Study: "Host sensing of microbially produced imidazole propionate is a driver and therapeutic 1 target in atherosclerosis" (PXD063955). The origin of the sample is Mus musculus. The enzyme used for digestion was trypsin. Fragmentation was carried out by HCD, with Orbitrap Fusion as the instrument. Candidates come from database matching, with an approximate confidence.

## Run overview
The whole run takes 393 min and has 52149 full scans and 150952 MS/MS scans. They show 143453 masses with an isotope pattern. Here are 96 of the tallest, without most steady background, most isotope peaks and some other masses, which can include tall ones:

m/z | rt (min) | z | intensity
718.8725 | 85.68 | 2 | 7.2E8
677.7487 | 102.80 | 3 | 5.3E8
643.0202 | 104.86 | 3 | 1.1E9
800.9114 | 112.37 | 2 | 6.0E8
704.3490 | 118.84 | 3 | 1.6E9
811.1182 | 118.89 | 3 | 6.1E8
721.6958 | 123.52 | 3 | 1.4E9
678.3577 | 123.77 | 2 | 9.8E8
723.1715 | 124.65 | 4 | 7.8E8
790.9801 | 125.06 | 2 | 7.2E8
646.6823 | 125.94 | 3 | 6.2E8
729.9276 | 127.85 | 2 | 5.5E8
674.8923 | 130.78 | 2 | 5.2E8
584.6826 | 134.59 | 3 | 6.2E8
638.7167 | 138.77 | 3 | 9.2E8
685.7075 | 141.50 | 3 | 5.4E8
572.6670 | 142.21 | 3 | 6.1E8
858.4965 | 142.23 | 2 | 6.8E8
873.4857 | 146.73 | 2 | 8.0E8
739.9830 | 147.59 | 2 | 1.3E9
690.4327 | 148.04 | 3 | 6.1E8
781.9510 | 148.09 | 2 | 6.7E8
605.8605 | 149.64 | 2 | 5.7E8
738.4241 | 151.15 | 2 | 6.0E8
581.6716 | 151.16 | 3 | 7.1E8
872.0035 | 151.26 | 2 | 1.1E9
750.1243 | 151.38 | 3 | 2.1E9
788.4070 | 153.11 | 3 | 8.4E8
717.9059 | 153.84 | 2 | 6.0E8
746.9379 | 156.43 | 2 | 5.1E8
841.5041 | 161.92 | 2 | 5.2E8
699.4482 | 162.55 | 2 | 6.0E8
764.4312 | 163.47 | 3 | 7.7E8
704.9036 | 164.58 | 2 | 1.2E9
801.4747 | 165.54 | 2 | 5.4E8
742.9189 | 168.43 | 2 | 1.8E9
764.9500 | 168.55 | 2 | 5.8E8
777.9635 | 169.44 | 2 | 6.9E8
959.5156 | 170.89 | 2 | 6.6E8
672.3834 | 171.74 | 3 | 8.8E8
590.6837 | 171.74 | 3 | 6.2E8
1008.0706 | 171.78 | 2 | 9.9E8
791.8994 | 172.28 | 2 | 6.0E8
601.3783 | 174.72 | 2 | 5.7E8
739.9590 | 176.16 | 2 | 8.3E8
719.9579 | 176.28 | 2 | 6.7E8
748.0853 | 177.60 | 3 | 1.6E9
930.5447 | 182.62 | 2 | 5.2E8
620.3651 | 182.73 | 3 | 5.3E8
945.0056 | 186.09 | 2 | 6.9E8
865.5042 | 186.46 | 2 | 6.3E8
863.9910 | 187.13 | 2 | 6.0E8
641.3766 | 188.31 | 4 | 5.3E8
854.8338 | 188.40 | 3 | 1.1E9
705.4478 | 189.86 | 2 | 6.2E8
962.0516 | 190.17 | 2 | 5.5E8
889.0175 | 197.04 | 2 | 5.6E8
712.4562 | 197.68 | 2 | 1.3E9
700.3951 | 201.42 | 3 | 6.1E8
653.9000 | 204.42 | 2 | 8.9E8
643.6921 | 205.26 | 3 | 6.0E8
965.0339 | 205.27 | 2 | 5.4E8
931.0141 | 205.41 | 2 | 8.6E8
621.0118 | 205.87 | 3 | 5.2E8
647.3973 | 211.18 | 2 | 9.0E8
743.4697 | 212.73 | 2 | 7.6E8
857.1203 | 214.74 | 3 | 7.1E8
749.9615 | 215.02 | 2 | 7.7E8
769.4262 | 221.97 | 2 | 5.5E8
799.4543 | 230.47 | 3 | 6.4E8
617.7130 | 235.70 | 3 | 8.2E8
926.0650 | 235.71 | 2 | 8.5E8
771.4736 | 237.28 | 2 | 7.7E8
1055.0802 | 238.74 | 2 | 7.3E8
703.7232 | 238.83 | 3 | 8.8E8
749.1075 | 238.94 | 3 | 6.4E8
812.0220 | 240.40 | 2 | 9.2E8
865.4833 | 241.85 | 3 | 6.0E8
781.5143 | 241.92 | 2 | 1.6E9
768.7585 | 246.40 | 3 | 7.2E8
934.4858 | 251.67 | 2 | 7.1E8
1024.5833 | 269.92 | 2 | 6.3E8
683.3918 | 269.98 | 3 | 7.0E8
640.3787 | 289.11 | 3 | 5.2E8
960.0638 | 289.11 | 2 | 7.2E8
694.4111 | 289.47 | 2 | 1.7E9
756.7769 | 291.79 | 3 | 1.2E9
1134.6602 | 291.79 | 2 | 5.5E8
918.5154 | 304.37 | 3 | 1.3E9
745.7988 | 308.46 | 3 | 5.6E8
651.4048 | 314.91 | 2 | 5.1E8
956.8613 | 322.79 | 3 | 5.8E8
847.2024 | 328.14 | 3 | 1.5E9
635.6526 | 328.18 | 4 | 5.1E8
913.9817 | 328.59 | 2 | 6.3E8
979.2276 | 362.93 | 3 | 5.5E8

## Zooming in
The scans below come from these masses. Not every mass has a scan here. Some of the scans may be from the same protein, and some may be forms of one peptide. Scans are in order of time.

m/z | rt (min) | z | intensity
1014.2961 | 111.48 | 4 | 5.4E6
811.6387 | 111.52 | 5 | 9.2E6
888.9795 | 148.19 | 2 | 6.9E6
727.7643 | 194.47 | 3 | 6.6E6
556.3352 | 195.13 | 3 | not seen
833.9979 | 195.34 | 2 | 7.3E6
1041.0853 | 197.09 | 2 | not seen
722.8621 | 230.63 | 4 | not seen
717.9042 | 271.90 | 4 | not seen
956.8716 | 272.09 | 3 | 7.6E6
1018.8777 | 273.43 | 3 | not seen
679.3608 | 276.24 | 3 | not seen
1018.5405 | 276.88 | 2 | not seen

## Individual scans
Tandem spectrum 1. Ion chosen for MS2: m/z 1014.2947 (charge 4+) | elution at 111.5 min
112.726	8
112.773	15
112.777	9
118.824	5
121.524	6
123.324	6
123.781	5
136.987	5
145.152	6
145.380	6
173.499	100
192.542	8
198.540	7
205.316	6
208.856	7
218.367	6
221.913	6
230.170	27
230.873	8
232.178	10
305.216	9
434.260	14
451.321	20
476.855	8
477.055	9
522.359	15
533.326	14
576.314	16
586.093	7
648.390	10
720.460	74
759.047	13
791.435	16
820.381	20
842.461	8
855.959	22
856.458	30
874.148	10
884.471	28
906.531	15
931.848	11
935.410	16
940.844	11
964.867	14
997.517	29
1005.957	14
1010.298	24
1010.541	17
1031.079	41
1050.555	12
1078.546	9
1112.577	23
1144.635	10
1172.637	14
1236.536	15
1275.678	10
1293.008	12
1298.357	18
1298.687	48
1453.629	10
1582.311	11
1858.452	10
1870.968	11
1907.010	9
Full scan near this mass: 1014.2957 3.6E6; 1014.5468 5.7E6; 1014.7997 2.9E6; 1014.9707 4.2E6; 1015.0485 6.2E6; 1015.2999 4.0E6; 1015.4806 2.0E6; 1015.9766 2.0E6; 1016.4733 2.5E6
Possible peptides: {"[+304.2071]-TLEENK[+304.2071]EEEGPEPPK[+304.2071]AEAQEGEPTAK[+304.2071]": "90%"}
Protein: Peptidyl-prolyl cis-trans isomerase E (Ppie, Q9QZH3)
Assignments:
112.726	8	?
112.773	15	?
112.777	9	?
118.824	5	?
121.524	6	?
123.324	6	?
123.781	5	?
136.987	5	?
145.152	6	?
145.380	6	?
173.499	100	?
192.542	8	?
198.540	7	?
205.316	6	?
208.856	7	?
218.367	6	?
221.913	6	?
230.170	27	?
230.873	8	?
232.178	10	?
305.216	9	intact tag
434.260	14	?
451.321	20	y1
476.855	8	?
477.055	9	?
522.359	15	y2
533.326	14	?
576.314	16	?
586.093	7	?
648.390	10	b3
720.460	74	y4
759.047	13	?
791.435	16	b8++
820.381	20	?
842.461	8	?
855.959	22	b9++
856.458	30	b9++ isotope
874.148	10	b15+++
884.471	28	b10++
906.531	15	y6
931.848	11	?
935.410	16	?
940.844	11	b17+++
964.867	14	?
997.517	29	b12++
1005.957	14	?
1010.298	24	?
1010.541	17	?
1031.079	41	y14++
1050.555	12	?
1078.546	9	?
1112.577	23	?
1144.635	10	?
1172.637	14	y17++
1236.536	15	?
1275.678	10	?
1293.008	12	?
1298.357	18	?
1298.687	48	?
1453.629	10	?
1582.311	11	?
1858.452	10	?
1870.968	11	?
1907.010	9	?
Probably co-isolated: [+304.2071]-EVEMSVDDEDINSSR (2+, m/z 1014.97): b2 533.326, y5 576.314, y7 820.381, y8 935.410, y11 1236.536, b10 1453.629

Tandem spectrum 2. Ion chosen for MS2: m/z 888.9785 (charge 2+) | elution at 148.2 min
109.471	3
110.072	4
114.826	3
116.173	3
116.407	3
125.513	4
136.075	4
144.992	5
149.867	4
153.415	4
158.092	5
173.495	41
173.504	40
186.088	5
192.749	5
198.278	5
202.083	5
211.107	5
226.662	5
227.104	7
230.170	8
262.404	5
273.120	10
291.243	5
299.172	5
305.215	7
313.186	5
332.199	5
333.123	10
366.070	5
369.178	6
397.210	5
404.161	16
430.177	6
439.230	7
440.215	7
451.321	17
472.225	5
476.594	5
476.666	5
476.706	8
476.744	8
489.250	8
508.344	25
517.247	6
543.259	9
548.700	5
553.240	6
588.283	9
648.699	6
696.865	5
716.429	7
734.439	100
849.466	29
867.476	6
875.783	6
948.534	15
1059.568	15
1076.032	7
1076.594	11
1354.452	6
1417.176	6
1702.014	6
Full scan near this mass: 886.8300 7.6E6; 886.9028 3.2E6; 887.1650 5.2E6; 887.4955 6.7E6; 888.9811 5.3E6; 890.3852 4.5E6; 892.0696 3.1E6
Possible peptides: {"MSNALAIQVDPEGK[+304.2071]": "99%"}
Protein: SNW domain-containing protein 1 (Snw1, Q9CSN1)
Assignments:
109.471	3	?
110.072	4	?
114.826	3	?
116.173	3	?
116.407	3	?
125.513	4	?
136.075	4	?
144.992	5	?
149.867	4	?
153.415	4	?
158.092	5	internal NA-CO
173.495	41	?
173.504	40	?
186.088	5	internal NA
192.749	5	?
198.278	5	?
202.083	5	internal SN
211.107	5	?
226.662	5	?
227.104	7	internal PE
230.170	8	?
262.404	5	?
273.120	10	internal SNA
291.243	5	?
299.172	5	internal NAL
305.215	7	intact tag
313.186	5	internal AIQ
332.199	5	?
333.123	10	b3
366.070	5	?
369.178	6	?
397.210	5	?
404.161	16	b4
430.177	6	?
439.230	7	?
440.215	7	internal QVDP
451.321	17	y1
472.225	5	?
476.594	5	?
476.666	5	?
476.706	8	?
476.744	8	?
489.250	8	a5
508.344	25	y2
517.247	6	b5
543.259	9	?
548.700	5	?
553.240	6	?
588.283	9	b6
648.699	6	?
696.865	5	?
716.429	7	y4-H2O
734.439	100	y4
849.466	29	y5
867.476	6	?
875.783	6	?
948.534	15	y6
1059.568	15	y7-NH3
1076.032	7	?
1076.594	11	y7
1354.452	6	?
1417.176	6	?
1702.014	6	?

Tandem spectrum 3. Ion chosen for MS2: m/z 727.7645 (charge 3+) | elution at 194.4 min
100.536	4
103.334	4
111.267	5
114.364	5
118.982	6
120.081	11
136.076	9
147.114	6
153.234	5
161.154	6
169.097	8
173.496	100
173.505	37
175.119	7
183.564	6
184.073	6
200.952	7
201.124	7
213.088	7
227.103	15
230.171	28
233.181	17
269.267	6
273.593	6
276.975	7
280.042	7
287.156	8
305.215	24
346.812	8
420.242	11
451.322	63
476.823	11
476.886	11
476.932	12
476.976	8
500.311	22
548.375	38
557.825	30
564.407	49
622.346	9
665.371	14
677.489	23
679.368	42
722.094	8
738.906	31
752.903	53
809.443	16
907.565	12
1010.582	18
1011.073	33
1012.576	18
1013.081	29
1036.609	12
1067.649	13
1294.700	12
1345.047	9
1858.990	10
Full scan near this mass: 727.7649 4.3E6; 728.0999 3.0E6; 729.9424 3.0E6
Possible peptides: {"[+304.2071]-K[+304.2071]FDDENFILK[+304.2071]": "99%"}
Protein: Peptidyl-prolyl cis-trans isomerase E (Ppie, Q9QZH3)
Assignments:
100.536	4	?
103.334	4	?
111.267	5	?
114.364	5	?
118.982	6	?
120.081	11	imm. F
136.076	9	?
147.114	6	?
153.234	5	?
161.154	6	?
169.097	8	?
173.496	100	?
173.505	37	?
175.119	7	?
183.564	6	?
184.073	6	?
200.952	7	?
201.124	7	?
213.088	7	?
227.103	15	?
230.171	28	?
233.181	17	?
269.267	6	?
273.593	6	?
276.975	7	?
280.042	7	?
287.156	8	?
305.215	24	intact tag
346.812	8	?
420.242	11	?
451.322	63	y1
476.823	11	?
476.886	11	?
476.932	12	?
476.976	8	?
500.311	22	b3++
548.375	38	?
557.825	30	b4++
564.407	49	y2
622.346	9	b5++
665.371	14	?
677.489	23	y3
679.368	42	b6++
722.094	8	parent-NH3+++
738.906	31	?
752.903	53	b7++
809.443	16	b8++
907.565	12	?
1010.582	18	?
1011.073	33	?
1012.576	18	?
1013.081	29	?
1036.609	12	?
1067.649	13	y6
1294.700	12	?
1345.047	9	?
1858.990	10	?

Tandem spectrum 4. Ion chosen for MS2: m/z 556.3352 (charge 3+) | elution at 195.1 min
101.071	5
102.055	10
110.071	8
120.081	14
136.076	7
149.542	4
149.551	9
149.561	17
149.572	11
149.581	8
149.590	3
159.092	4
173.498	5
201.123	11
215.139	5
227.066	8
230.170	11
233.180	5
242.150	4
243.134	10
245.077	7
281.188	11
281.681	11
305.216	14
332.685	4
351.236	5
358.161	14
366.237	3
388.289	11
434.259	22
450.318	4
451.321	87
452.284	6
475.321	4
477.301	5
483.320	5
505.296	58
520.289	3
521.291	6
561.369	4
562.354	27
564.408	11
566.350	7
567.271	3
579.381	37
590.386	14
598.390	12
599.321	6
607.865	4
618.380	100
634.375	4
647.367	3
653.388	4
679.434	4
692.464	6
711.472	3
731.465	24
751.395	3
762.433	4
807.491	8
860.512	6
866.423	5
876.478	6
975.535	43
Possible peptides: {"[+304.2071]-EAILEDLQK[+304.2071]": "99%"}
Protein: Long-chain-fatty-acid--CoA ligase 5 (Acsl5, Q8JZR0)
Assignments:
101.071	5	imm. Q
102.055	10	imm. E
110.071	8	?
120.081	14	?
136.076	7	?
149.542	4	?
149.551	9	?
149.561	17	?
149.572	11	?
149.581	8	?
149.590	3	?
159.092	4	?
173.498	5	?
201.123	11	?
215.139	5	internal LE-CO
227.066	8	internal ED-H2O
230.170	11	?
233.180	5	?
242.150	4	internal LQ
243.134	10	internal LE
245.077	7	internal ED
281.188	11	?
281.681	11	y2-NH3++
305.216	14	intact tag
332.685	4	?
351.236	5	?
358.161	14	internal LED
366.237	3	?
388.289	11	?
434.259	22	b1
450.318	4	?
451.321	87	y1
452.284	6	?
475.321	4	?
477.301	5	a2
483.320	5	?
505.296	58	b2
520.289	3	?
521.291	6	?
561.369	4	y2-H2O
562.354	27	y2-NH3
564.408	11	?
566.350	7	?
567.271	3	?
579.381	37	y2
590.386	14	a3
598.390	12	?
599.321	6	?
607.865	4	?
618.380	100	b3
634.375	4	?
647.367	3	?
653.388	4	?
679.434	4	?
692.464	6	y3
711.472	3	?
731.465	24	b4
751.395	3	?
762.433	4	?
807.491	8	y4
860.512	6	b5
866.423	5	?
876.478	6	?
975.535	43	b6

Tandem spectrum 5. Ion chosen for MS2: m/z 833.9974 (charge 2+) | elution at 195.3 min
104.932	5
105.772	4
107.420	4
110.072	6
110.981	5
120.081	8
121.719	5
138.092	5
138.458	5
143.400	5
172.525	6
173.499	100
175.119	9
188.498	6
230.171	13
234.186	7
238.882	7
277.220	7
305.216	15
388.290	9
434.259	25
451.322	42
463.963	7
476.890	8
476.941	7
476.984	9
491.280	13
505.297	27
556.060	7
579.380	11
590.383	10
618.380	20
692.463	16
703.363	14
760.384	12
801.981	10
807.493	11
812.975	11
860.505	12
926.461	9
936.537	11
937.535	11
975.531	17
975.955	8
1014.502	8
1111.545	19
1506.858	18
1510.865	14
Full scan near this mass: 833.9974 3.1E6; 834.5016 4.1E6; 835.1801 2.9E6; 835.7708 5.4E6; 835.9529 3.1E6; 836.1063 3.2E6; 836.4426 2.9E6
Same neutral mass as scan 4, at another charge and at about the same time. Shared peaks include scan 4's b2, b3, b5, b6, y1, y2, y3 and y4.
Possible peptides: {"[+304.2071]-EAILEDLQK[+304.2071]": "99%"}
Protein: Long-chain-fatty-acid--CoA ligase 5 (Acsl5, Q8JZR0)
Assignments:
104.932	5	?
105.772	4	?
107.420	4	?
110.072	6	?
110.981	5	?
120.081	8	?
121.719	5	?
138.092	5	?
138.458	5	?
143.400	5	?
172.525	6	?
173.499	100	?
175.119	9	?
188.498	6	?
230.171	13	?
234.186	7	?
238.882	7	?
277.220	7	?
305.216	15	intact tag
388.290	9	?
434.259	25	b1
451.322	42	y1
463.963	7	?
476.890	8	?
476.941	7	?
476.984	9	?
491.280	13	?
505.297	27	b2
556.060	7	?
579.380	11	y2
590.383	10	a3
618.380	20	b3
692.463	16	y3
703.363	14	?
760.384	12	?
801.981	10	?
807.493	11	y4
812.975	11	?
860.505	12	b5
926.461	9	?
936.537	11	y5
937.535	11	y5 isotope
975.531	17	b6
975.955	8	?
1014.502	8	?
1111.545	19	?
1506.858	18	?
1510.865	14	?

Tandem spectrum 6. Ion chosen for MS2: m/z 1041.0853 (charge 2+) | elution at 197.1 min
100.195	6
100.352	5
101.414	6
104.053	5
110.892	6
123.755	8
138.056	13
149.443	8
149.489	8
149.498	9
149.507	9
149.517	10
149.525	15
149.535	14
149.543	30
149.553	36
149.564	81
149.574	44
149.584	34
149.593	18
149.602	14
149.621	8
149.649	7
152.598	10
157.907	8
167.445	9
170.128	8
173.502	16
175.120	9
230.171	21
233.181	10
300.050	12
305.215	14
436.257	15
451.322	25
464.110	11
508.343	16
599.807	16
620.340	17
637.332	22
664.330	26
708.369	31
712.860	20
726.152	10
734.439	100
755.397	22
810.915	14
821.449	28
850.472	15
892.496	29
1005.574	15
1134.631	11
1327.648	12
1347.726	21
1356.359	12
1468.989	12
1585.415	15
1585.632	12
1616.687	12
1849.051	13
Compared with scan 2, the neutral mass is about 304.21 Da heavier. The peaks in common include that scan's y1, y2 and y4. Shifted by that mass: scan 2's b3 to 637.332, b4 to 708.369, b5 to 821.449, b6 to 892.496.
Possible peptides: {"[+304.2071]-MSNALAIQVDPEGK[+304.2071]": "99%"}
Protein: SNW domain-containing protein 1 (Snw1, Q9CSN1)
Assignments:
100.195	6	?
100.352	5	?
101.414	6	?
104.053	5	imm. M
110.892	6	?
123.755	8	?
138.056	13	?
149.443	8	?
149.489	8	?
149.498	9	?
149.507	9	?
149.517	10	?
149.525	15	?
149.535	14	?
149.543	30	?
149.553	36	?
149.564	81	?
149.574	44	?
149.584	34	?
149.593	18	?
149.602	14	?
149.621	8	?
149.649	7	?
152.598	10	?
157.907	8	?
167.445	9	?
170.128	8	?
173.502	16	?
175.120	9	?
230.171	21	?
233.181	10	?
300.050	12	?
305.215	14	intact tag
436.257	15	b1
451.322	25	y1
464.110	11	?
508.343	16	y2
599.807	16	?
620.340	17	?
637.332	22	b3
664.330	26	?
708.369	31	b4
712.860	20	?
726.152	10	?
734.439	100	y4
755.397	22	?
810.915	14	?
821.449	28	b5
850.472	15	?
892.496	29	b6
1005.574	15	b7
1134.631	11	?
1327.648	12	?
1347.726	21	b10
1356.359	12	?
1468.989	12	?
1585.415	15	?
1585.632	12	?
1616.687	12	?
1849.051	13	?

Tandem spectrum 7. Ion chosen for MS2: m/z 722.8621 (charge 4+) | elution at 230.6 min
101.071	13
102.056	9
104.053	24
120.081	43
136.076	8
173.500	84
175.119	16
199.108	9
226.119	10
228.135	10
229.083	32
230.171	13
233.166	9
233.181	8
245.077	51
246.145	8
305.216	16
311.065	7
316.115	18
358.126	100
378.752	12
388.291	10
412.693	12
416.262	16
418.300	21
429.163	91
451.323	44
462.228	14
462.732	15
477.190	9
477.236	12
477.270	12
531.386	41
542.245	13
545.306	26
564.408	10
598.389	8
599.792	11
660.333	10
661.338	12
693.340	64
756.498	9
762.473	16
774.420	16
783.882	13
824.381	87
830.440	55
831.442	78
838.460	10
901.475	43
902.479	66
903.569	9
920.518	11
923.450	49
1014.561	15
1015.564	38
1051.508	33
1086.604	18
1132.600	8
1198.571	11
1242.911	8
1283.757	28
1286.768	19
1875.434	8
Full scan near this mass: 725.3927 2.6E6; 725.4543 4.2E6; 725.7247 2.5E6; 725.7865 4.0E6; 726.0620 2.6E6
Possible peptides: {"[+304.2071]-IIPQFMC[+57.0215]QGGDFTNHN[+0.9840]GTGGK[+304.2071]": "70%"}
Protein: Peptidyl-prolyl cis-trans isomerase E (Ppie, Q9QZH3), if the peptide is right
Assignments:
101.071	13	imm. Q
102.056	9	?
104.053	24	imm. M
120.081	43	imm. F
136.076	8	?
173.500	84	?
175.119	16	?
199.108	9	?
226.119	10	?
228.135	10	?
229.083	32	?
230.171	13	?
233.166	9	?
233.181	8	?
245.077	51	?
246.145	8	?
305.216	16	intact tag
311.065	7	?
316.115	18	?
358.126	100	?
378.752	12	?
388.291	10	?
412.693	12	?
416.262	16	?
418.300	21	b1
429.163	91	?
451.323	44	y1
462.228	14	?
462.732	15	?
477.190	9	?
477.236	12	?
477.270	12	?
531.386	41	b2
542.245	13	?
545.306	26	?
564.408	10	?
598.389	8	?
599.792	11	?
660.333	10	?
661.338	12	?
693.340	64	?
756.498	9	b4
762.473	16	?
774.420	16	?
783.882	13	y13++
824.381	87	?
830.440	55	?
831.442	78	?
838.460	10	y6
901.475	43	?
902.479	66	?
903.569	9	b5
920.518	11	?
923.450	49	?
1014.561	15	?
1015.564	38	?
1051.508	33	?
1086.604	18	?
1132.600	8	?
1198.571	11	?
1242.911	8	?
1283.757	28	?
1286.768	19	?
1875.434	8	?

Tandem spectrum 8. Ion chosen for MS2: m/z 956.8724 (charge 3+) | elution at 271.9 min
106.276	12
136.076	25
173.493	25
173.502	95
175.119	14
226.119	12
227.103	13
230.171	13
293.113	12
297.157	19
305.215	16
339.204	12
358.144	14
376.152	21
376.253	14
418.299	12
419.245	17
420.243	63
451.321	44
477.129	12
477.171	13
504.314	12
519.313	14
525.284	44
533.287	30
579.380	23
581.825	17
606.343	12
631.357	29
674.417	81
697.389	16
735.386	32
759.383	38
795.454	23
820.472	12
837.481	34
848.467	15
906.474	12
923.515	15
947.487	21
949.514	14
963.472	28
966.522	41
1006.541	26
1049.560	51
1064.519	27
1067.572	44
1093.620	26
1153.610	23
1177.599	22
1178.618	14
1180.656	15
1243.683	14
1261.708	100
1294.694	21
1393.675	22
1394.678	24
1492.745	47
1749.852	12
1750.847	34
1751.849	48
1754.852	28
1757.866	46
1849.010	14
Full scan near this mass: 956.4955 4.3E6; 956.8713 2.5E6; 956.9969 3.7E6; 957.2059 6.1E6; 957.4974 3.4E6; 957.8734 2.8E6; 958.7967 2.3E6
Possible peptides: {"[+304.2071]-AQGLYETINVTIPAGIQTDQK[+304.2071]": "99%"}
Protein: DnaJ homolog subfamily A member 3, mitochondrial (Dnaja3, Q99M87)
Assignments:
106.276	12	?
136.076	25	imm. Y
173.493	25	?
173.502	95	?
175.119	14	?
226.119	12	internal PAG
227.103	13	?
230.171	13	?
293.113	12	?
297.157	19	?
305.215	16	intact tag
339.204	12	internal IPAG
358.144	14	?
376.152	21	?
376.253	14	b1
418.299	12	?
419.245	17	?
420.243	63	?
451.321	44	y1
477.129	12	?
477.171	13	?
504.314	12	b2
519.313	14	?
525.284	44	?
533.287	30	?
579.380	23	y2
581.825	17	?
606.343	12	?
631.357	29	y9++
674.417	81	b4
697.389	16	?
735.386	32	?
759.383	38	?
795.454	23	y4
820.472	12	?
837.481	34	b5
848.467	15	?
906.474	12	?
923.515	15	y5
947.487	21	?
949.514	14	?
963.472	28	?
966.522	41	b6
1006.541	26	?
1049.560	51	b7-H2O
1064.519	27	?
1067.572	44	b7
1093.620	26	y7
1153.610	23	?
1177.599	22	?
1178.618	14	?
1180.656	15	b8
1243.683	14	?
1261.708	100	y9
1294.694	21	b9
1393.675	22	?
1394.678	24	?
1492.745	47	?
1749.852	12	?
1750.847	34	?
1751.849	48	?
1754.852	28	?
1757.866	46	?
1849.010	14	?

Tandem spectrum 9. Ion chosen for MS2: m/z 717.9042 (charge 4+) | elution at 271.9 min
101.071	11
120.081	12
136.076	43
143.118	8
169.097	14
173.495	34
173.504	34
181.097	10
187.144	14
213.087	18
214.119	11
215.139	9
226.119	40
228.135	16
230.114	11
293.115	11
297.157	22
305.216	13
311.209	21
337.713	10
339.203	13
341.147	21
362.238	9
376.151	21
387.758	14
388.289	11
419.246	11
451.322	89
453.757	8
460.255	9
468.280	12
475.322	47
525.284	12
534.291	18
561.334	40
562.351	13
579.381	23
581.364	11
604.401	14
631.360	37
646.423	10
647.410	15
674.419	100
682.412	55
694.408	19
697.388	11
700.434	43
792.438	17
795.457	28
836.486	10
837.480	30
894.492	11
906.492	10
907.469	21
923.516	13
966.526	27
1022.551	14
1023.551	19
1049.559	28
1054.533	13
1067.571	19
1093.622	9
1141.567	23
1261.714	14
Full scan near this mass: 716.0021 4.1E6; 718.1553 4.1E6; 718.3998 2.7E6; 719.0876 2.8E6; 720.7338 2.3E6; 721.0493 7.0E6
The same neutral mass as scan 8, at another charge and at about the same time. The peaks in common include scan 8's b7, y1, y2, y4, y5, y7, y9 and y9++.
Possible peptides: {"[+304.2071]-AQGLYETINVTIPAGIQTDQK[+304.2071]": "99%"}
Protein: DnaJ homolog subfamily A member 3, mitochondrial (Dnaja3, Q99M87)
Assignments:
101.071	11	imm. Q
120.081	12	?
136.076	43	imm. Y
143.118	8	?
169.097	14	internal PA
173.495	34	?
173.504	34	?
181.097	10	?
187.144	14	internal TI-CO
213.087	18	?
214.119	11	internal NV
215.139	9	internal TI
226.119	40	internal PAG
228.135	16	internal IN
230.114	11	internal QT
293.115	11	internal YE
297.157	22	?
305.216	13	intact tag
311.209	21	?
337.713	10	?
339.203	13	internal IPAG
341.147	21	?
362.238	9	?
376.151	21	?
387.758	14	?
388.289	11	?
419.246	11	?
451.322	89	y1
453.757	8	?
460.255	9	?
468.280	12	?
475.322	47	?
525.284	12	?
534.291	18	?
561.334	40	b3
562.351	13	y2-NH3
579.381	23	y2
581.364	11	?
604.401	14	?
631.360	37	y9++
646.423	10	a4
647.410	15	?
674.419	100	b4
682.412	55	?
694.408	19	y3
697.388	11	?
700.434	43	?
792.438	17	?
795.457	28	y4
836.486	10	?
837.480	30	b5
894.492	11	?
906.492	10	y5-NH3
907.469	21	?
923.516	13	y5
966.526	27	b6
1022.551	14	?
1023.551	19	?
1049.559	28	b7-H2O
1054.533	13	?
1067.571	19	b7
1093.622	9	y7
1141.567	23	?
1261.714	14	y9

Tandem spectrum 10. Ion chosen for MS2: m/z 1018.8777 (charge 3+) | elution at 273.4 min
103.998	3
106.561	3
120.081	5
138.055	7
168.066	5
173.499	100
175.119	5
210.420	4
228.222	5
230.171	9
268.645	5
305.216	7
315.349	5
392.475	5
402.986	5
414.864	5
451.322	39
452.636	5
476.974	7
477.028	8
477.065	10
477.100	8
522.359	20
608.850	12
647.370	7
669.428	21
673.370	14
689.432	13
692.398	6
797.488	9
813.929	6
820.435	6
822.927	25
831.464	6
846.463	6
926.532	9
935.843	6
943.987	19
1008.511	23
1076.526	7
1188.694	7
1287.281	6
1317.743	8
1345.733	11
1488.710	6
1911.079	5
Possible peptides: {"[+304.2071]-RIDTPSLEEPSDLEELEQFAK[+304.2071]": "99%"}
Protein: POU domain, class 2, transcription factor 1 (Pou2f1, P25425)
Assignments:
103.998	3	?
106.561	3	?
120.081	5	imm. F
138.055	7	?
168.066	5	?
173.499	100	?
175.119	5	?
210.420	4	?
228.222	5	?
230.171	9	?
268.645	5	?
305.216	7	intact tag
315.349	5	?
392.475	5	?
402.986	5	?
414.864	5	?
451.322	39	y1
452.636	5	?
476.974	7	?
477.028	8	?
477.065	10	?
477.100	8	?
522.359	20	y2
608.850	12	b8++
647.370	7	?
669.428	21	y3
673.370	14	b9++
689.432	13	b3
692.398	6	?
797.488	9	y4
813.929	6	b12-H2O++
820.435	6	?
822.927	25	b12++
831.464	6	?
846.463	6	?
926.532	9	y5
935.843	6	?
943.987	19	b14++
1008.511	23	b15++
1076.526	7	?
1188.694	7	?
1287.281	6	?
1317.743	8	a9
1345.733	11	b9
1488.710	6	?
1911.079	5	?

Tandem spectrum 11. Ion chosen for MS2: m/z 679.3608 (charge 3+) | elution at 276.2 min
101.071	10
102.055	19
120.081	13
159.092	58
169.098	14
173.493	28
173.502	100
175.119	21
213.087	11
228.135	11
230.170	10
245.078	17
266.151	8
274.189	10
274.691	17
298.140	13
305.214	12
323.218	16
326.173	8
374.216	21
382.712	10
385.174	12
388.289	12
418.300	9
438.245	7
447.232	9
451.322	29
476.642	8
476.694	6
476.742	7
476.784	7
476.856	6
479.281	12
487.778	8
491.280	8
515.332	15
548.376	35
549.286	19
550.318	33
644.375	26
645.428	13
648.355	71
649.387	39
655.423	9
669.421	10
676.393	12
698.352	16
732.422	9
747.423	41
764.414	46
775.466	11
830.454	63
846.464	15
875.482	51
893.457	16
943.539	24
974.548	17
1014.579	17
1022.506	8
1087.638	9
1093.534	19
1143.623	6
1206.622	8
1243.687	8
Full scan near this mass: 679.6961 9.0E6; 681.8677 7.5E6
Possible peptides: {"[+304.2071]-EDVVQVLSSPAESSSVV": "90%"}
Protein: Death domain-containing membrane protein NRADD (Nradd, Q8CJ26)
Assignments:
101.071	10	imm. Q
102.055	19	imm. E
120.081	13	?
159.092	58	?
169.098	14	?
173.493	28	?
173.502	100	?
175.119	21	?
213.087	11	?
228.135	11	?
230.170	10	?
245.078	17	?
266.151	8	?
274.189	10	?
274.691	17	?
298.140	13	?
305.214	12	intact tag
323.218	16	?
326.173	8	?
374.216	21	?
382.712	10	?
385.174	12	?
388.289	12	?
418.300	9	?
438.245	7	?
447.232	9	?
451.322	29	?
476.642	8	?
476.694	6	?
476.742	7	?
476.784	7	?
476.856	6	?
479.281	12	?
487.778	8	?
491.280	8	?
515.332	15	?
548.376	35	?
549.286	19	b2
550.318	33	?
644.375	26	?
645.428	13	?
648.355	71	b3
649.387	39	?
655.423	9	?
669.421	10	?
676.393	12	?
698.352	16	?
732.422	9	?
747.423	41	b4
764.414	46	?
775.466	11	?
830.454	63	?
846.464	15	?
875.482	51	b5
893.457	16	?
943.539	24	?
974.548	17	b6
1014.579	17	?
1022.506	8	?
1087.638	9	b7
1093.534	19	?
1143.623	6	?
1206.622	8	?
1243.687	8	b9-H2O

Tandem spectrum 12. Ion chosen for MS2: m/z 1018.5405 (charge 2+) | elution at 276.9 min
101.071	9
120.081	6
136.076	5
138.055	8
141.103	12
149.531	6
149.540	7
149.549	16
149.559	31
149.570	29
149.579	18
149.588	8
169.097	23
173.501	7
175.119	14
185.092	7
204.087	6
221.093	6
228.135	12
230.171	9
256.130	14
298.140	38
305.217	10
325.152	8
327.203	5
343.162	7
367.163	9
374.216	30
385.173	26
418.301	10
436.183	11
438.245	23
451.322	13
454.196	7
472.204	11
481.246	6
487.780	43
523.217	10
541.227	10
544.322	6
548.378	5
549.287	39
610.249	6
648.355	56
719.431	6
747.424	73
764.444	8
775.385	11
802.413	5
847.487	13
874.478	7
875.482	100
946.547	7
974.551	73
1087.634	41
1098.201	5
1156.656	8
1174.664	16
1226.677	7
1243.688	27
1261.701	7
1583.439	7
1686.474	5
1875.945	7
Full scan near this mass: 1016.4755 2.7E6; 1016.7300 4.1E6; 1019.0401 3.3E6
Same neutral mass as scan 11, at another charge. Recurring here: that scan's b2, b3, b4, b5, b6 and b7.
Possible peptides: {"[+304.2071]-EDVVQVLSSPAESSSVV": "99%"}
Protein: Death domain-containing membrane protein NRADD (Nradd, Q8CJ26)
Assignments:
101.071	9	imm. Q
120.081	6	?
136.076	5	?
138.055	8	?
141.103	12	internal PA-CO
149.531	6	?
149.540	7	?
149.549	16	?
149.559	31	?
149.570	29	?
149.579	18	?
149.588	8	?
169.097	23	internal PA
173.501	7	?
175.119	14	?
185.092	7	internal SP
204.087	6	?
221.093	6	?
228.135	12	internal VQ
230.171	9	?
256.130	14	internal SPA
298.140	38	internal PAE
305.217	10	intact tag
325.152	8	?
327.203	5	internal VVQ
343.162	7	internal SSPA
367.163	9	?
374.216	30	?
385.173	26	internal SPAE
418.301	10	?
436.183	11	?
438.245	23	?
451.322	13	?
454.196	7	?
472.204	11	internal PAESS
481.246	6	?
487.780	43	?
523.217	10	?
541.227	10	?
544.322	6	?
548.378	5	?
549.287	39	b2
610.249	6	?
648.355	56	b3
719.431	6	a4
747.424	73	b4
764.444	8	?
775.385	11	y8
802.413	5	?
847.487	13	a5
874.478	7	?
875.482	100	b5
946.547	7	?
974.551	73	b6
1087.634	41	b7
1098.201	5	?
1156.656	8	b8-H2O
1174.664	16	b8
1226.677	7	?
1243.688	27	b9-H2O
1261.701	7	b9
1583.439	7	?
1686.474	5	?
1875.945	7	?

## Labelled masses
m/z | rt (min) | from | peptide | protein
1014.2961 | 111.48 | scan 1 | [+304.2071]-TLEENK[+304.2071]EEEGPEPPK[+304.2071]AEAQEGEPTAK[+304.2071] | Ppie
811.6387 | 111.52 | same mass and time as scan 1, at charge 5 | [+304.2071]-TLEENK[+304.2071]EEEGPEPPK[+304.2071]AEAQEGEPTAK[+304.2071] | Ppie
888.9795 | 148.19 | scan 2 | MSNALAIQVDPEGK[+304.2071] | Snw1
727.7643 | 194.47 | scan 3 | [+304.2071]-K[+304.2071]FDDENFILK[+304.2071] | Ppie
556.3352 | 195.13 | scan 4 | [+304.2071]-EAILEDLQK[+304.2071] | Acsl5
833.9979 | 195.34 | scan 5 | [+304.2071]-EAILEDLQK[+304.2071] | Acsl5
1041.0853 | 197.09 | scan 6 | [+304.2071]-MSNALAIQVDPEGK[+304.2071] | Snw1
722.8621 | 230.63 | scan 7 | [+304.2071]-IIPQFMC[+57.0215]QGGDFTNHN[+0.9840]GTGGK[+304.2071] (uncertain) | Ppie, if the peptide is right
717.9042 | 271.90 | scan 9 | [+304.2071]-AQGLYETINVTIPAGIQTDQK[+304.2071] | Dnaja3
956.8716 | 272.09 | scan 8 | [+304.2071]-AQGLYETINVTIPAGIQTDQK[+304.2071] | Dnaja3
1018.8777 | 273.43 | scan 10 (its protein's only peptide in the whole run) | [+304.2071]-RIDTPSLEEPSDLEELEQFAK[+304.2071] | Pou2f1 (rests on one peptide)
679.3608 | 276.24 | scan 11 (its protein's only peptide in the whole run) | [+304.2071]-EDVVQVLSSPAESSSVV | Nradd (rests on one peptide)
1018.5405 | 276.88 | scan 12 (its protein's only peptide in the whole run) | [+304.2071]-EDVVQVLSSPAESSSVV | Nradd (rests on one peptide)

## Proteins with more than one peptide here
- Scans 1 and 3: 2 peptides of Peptidyl-prolyl cis-trans isomerase E (Ppie, Q9QZH3). These scans cover residues 109-134 and 218-227 of its 301 residues. Scan 7 may belong here too.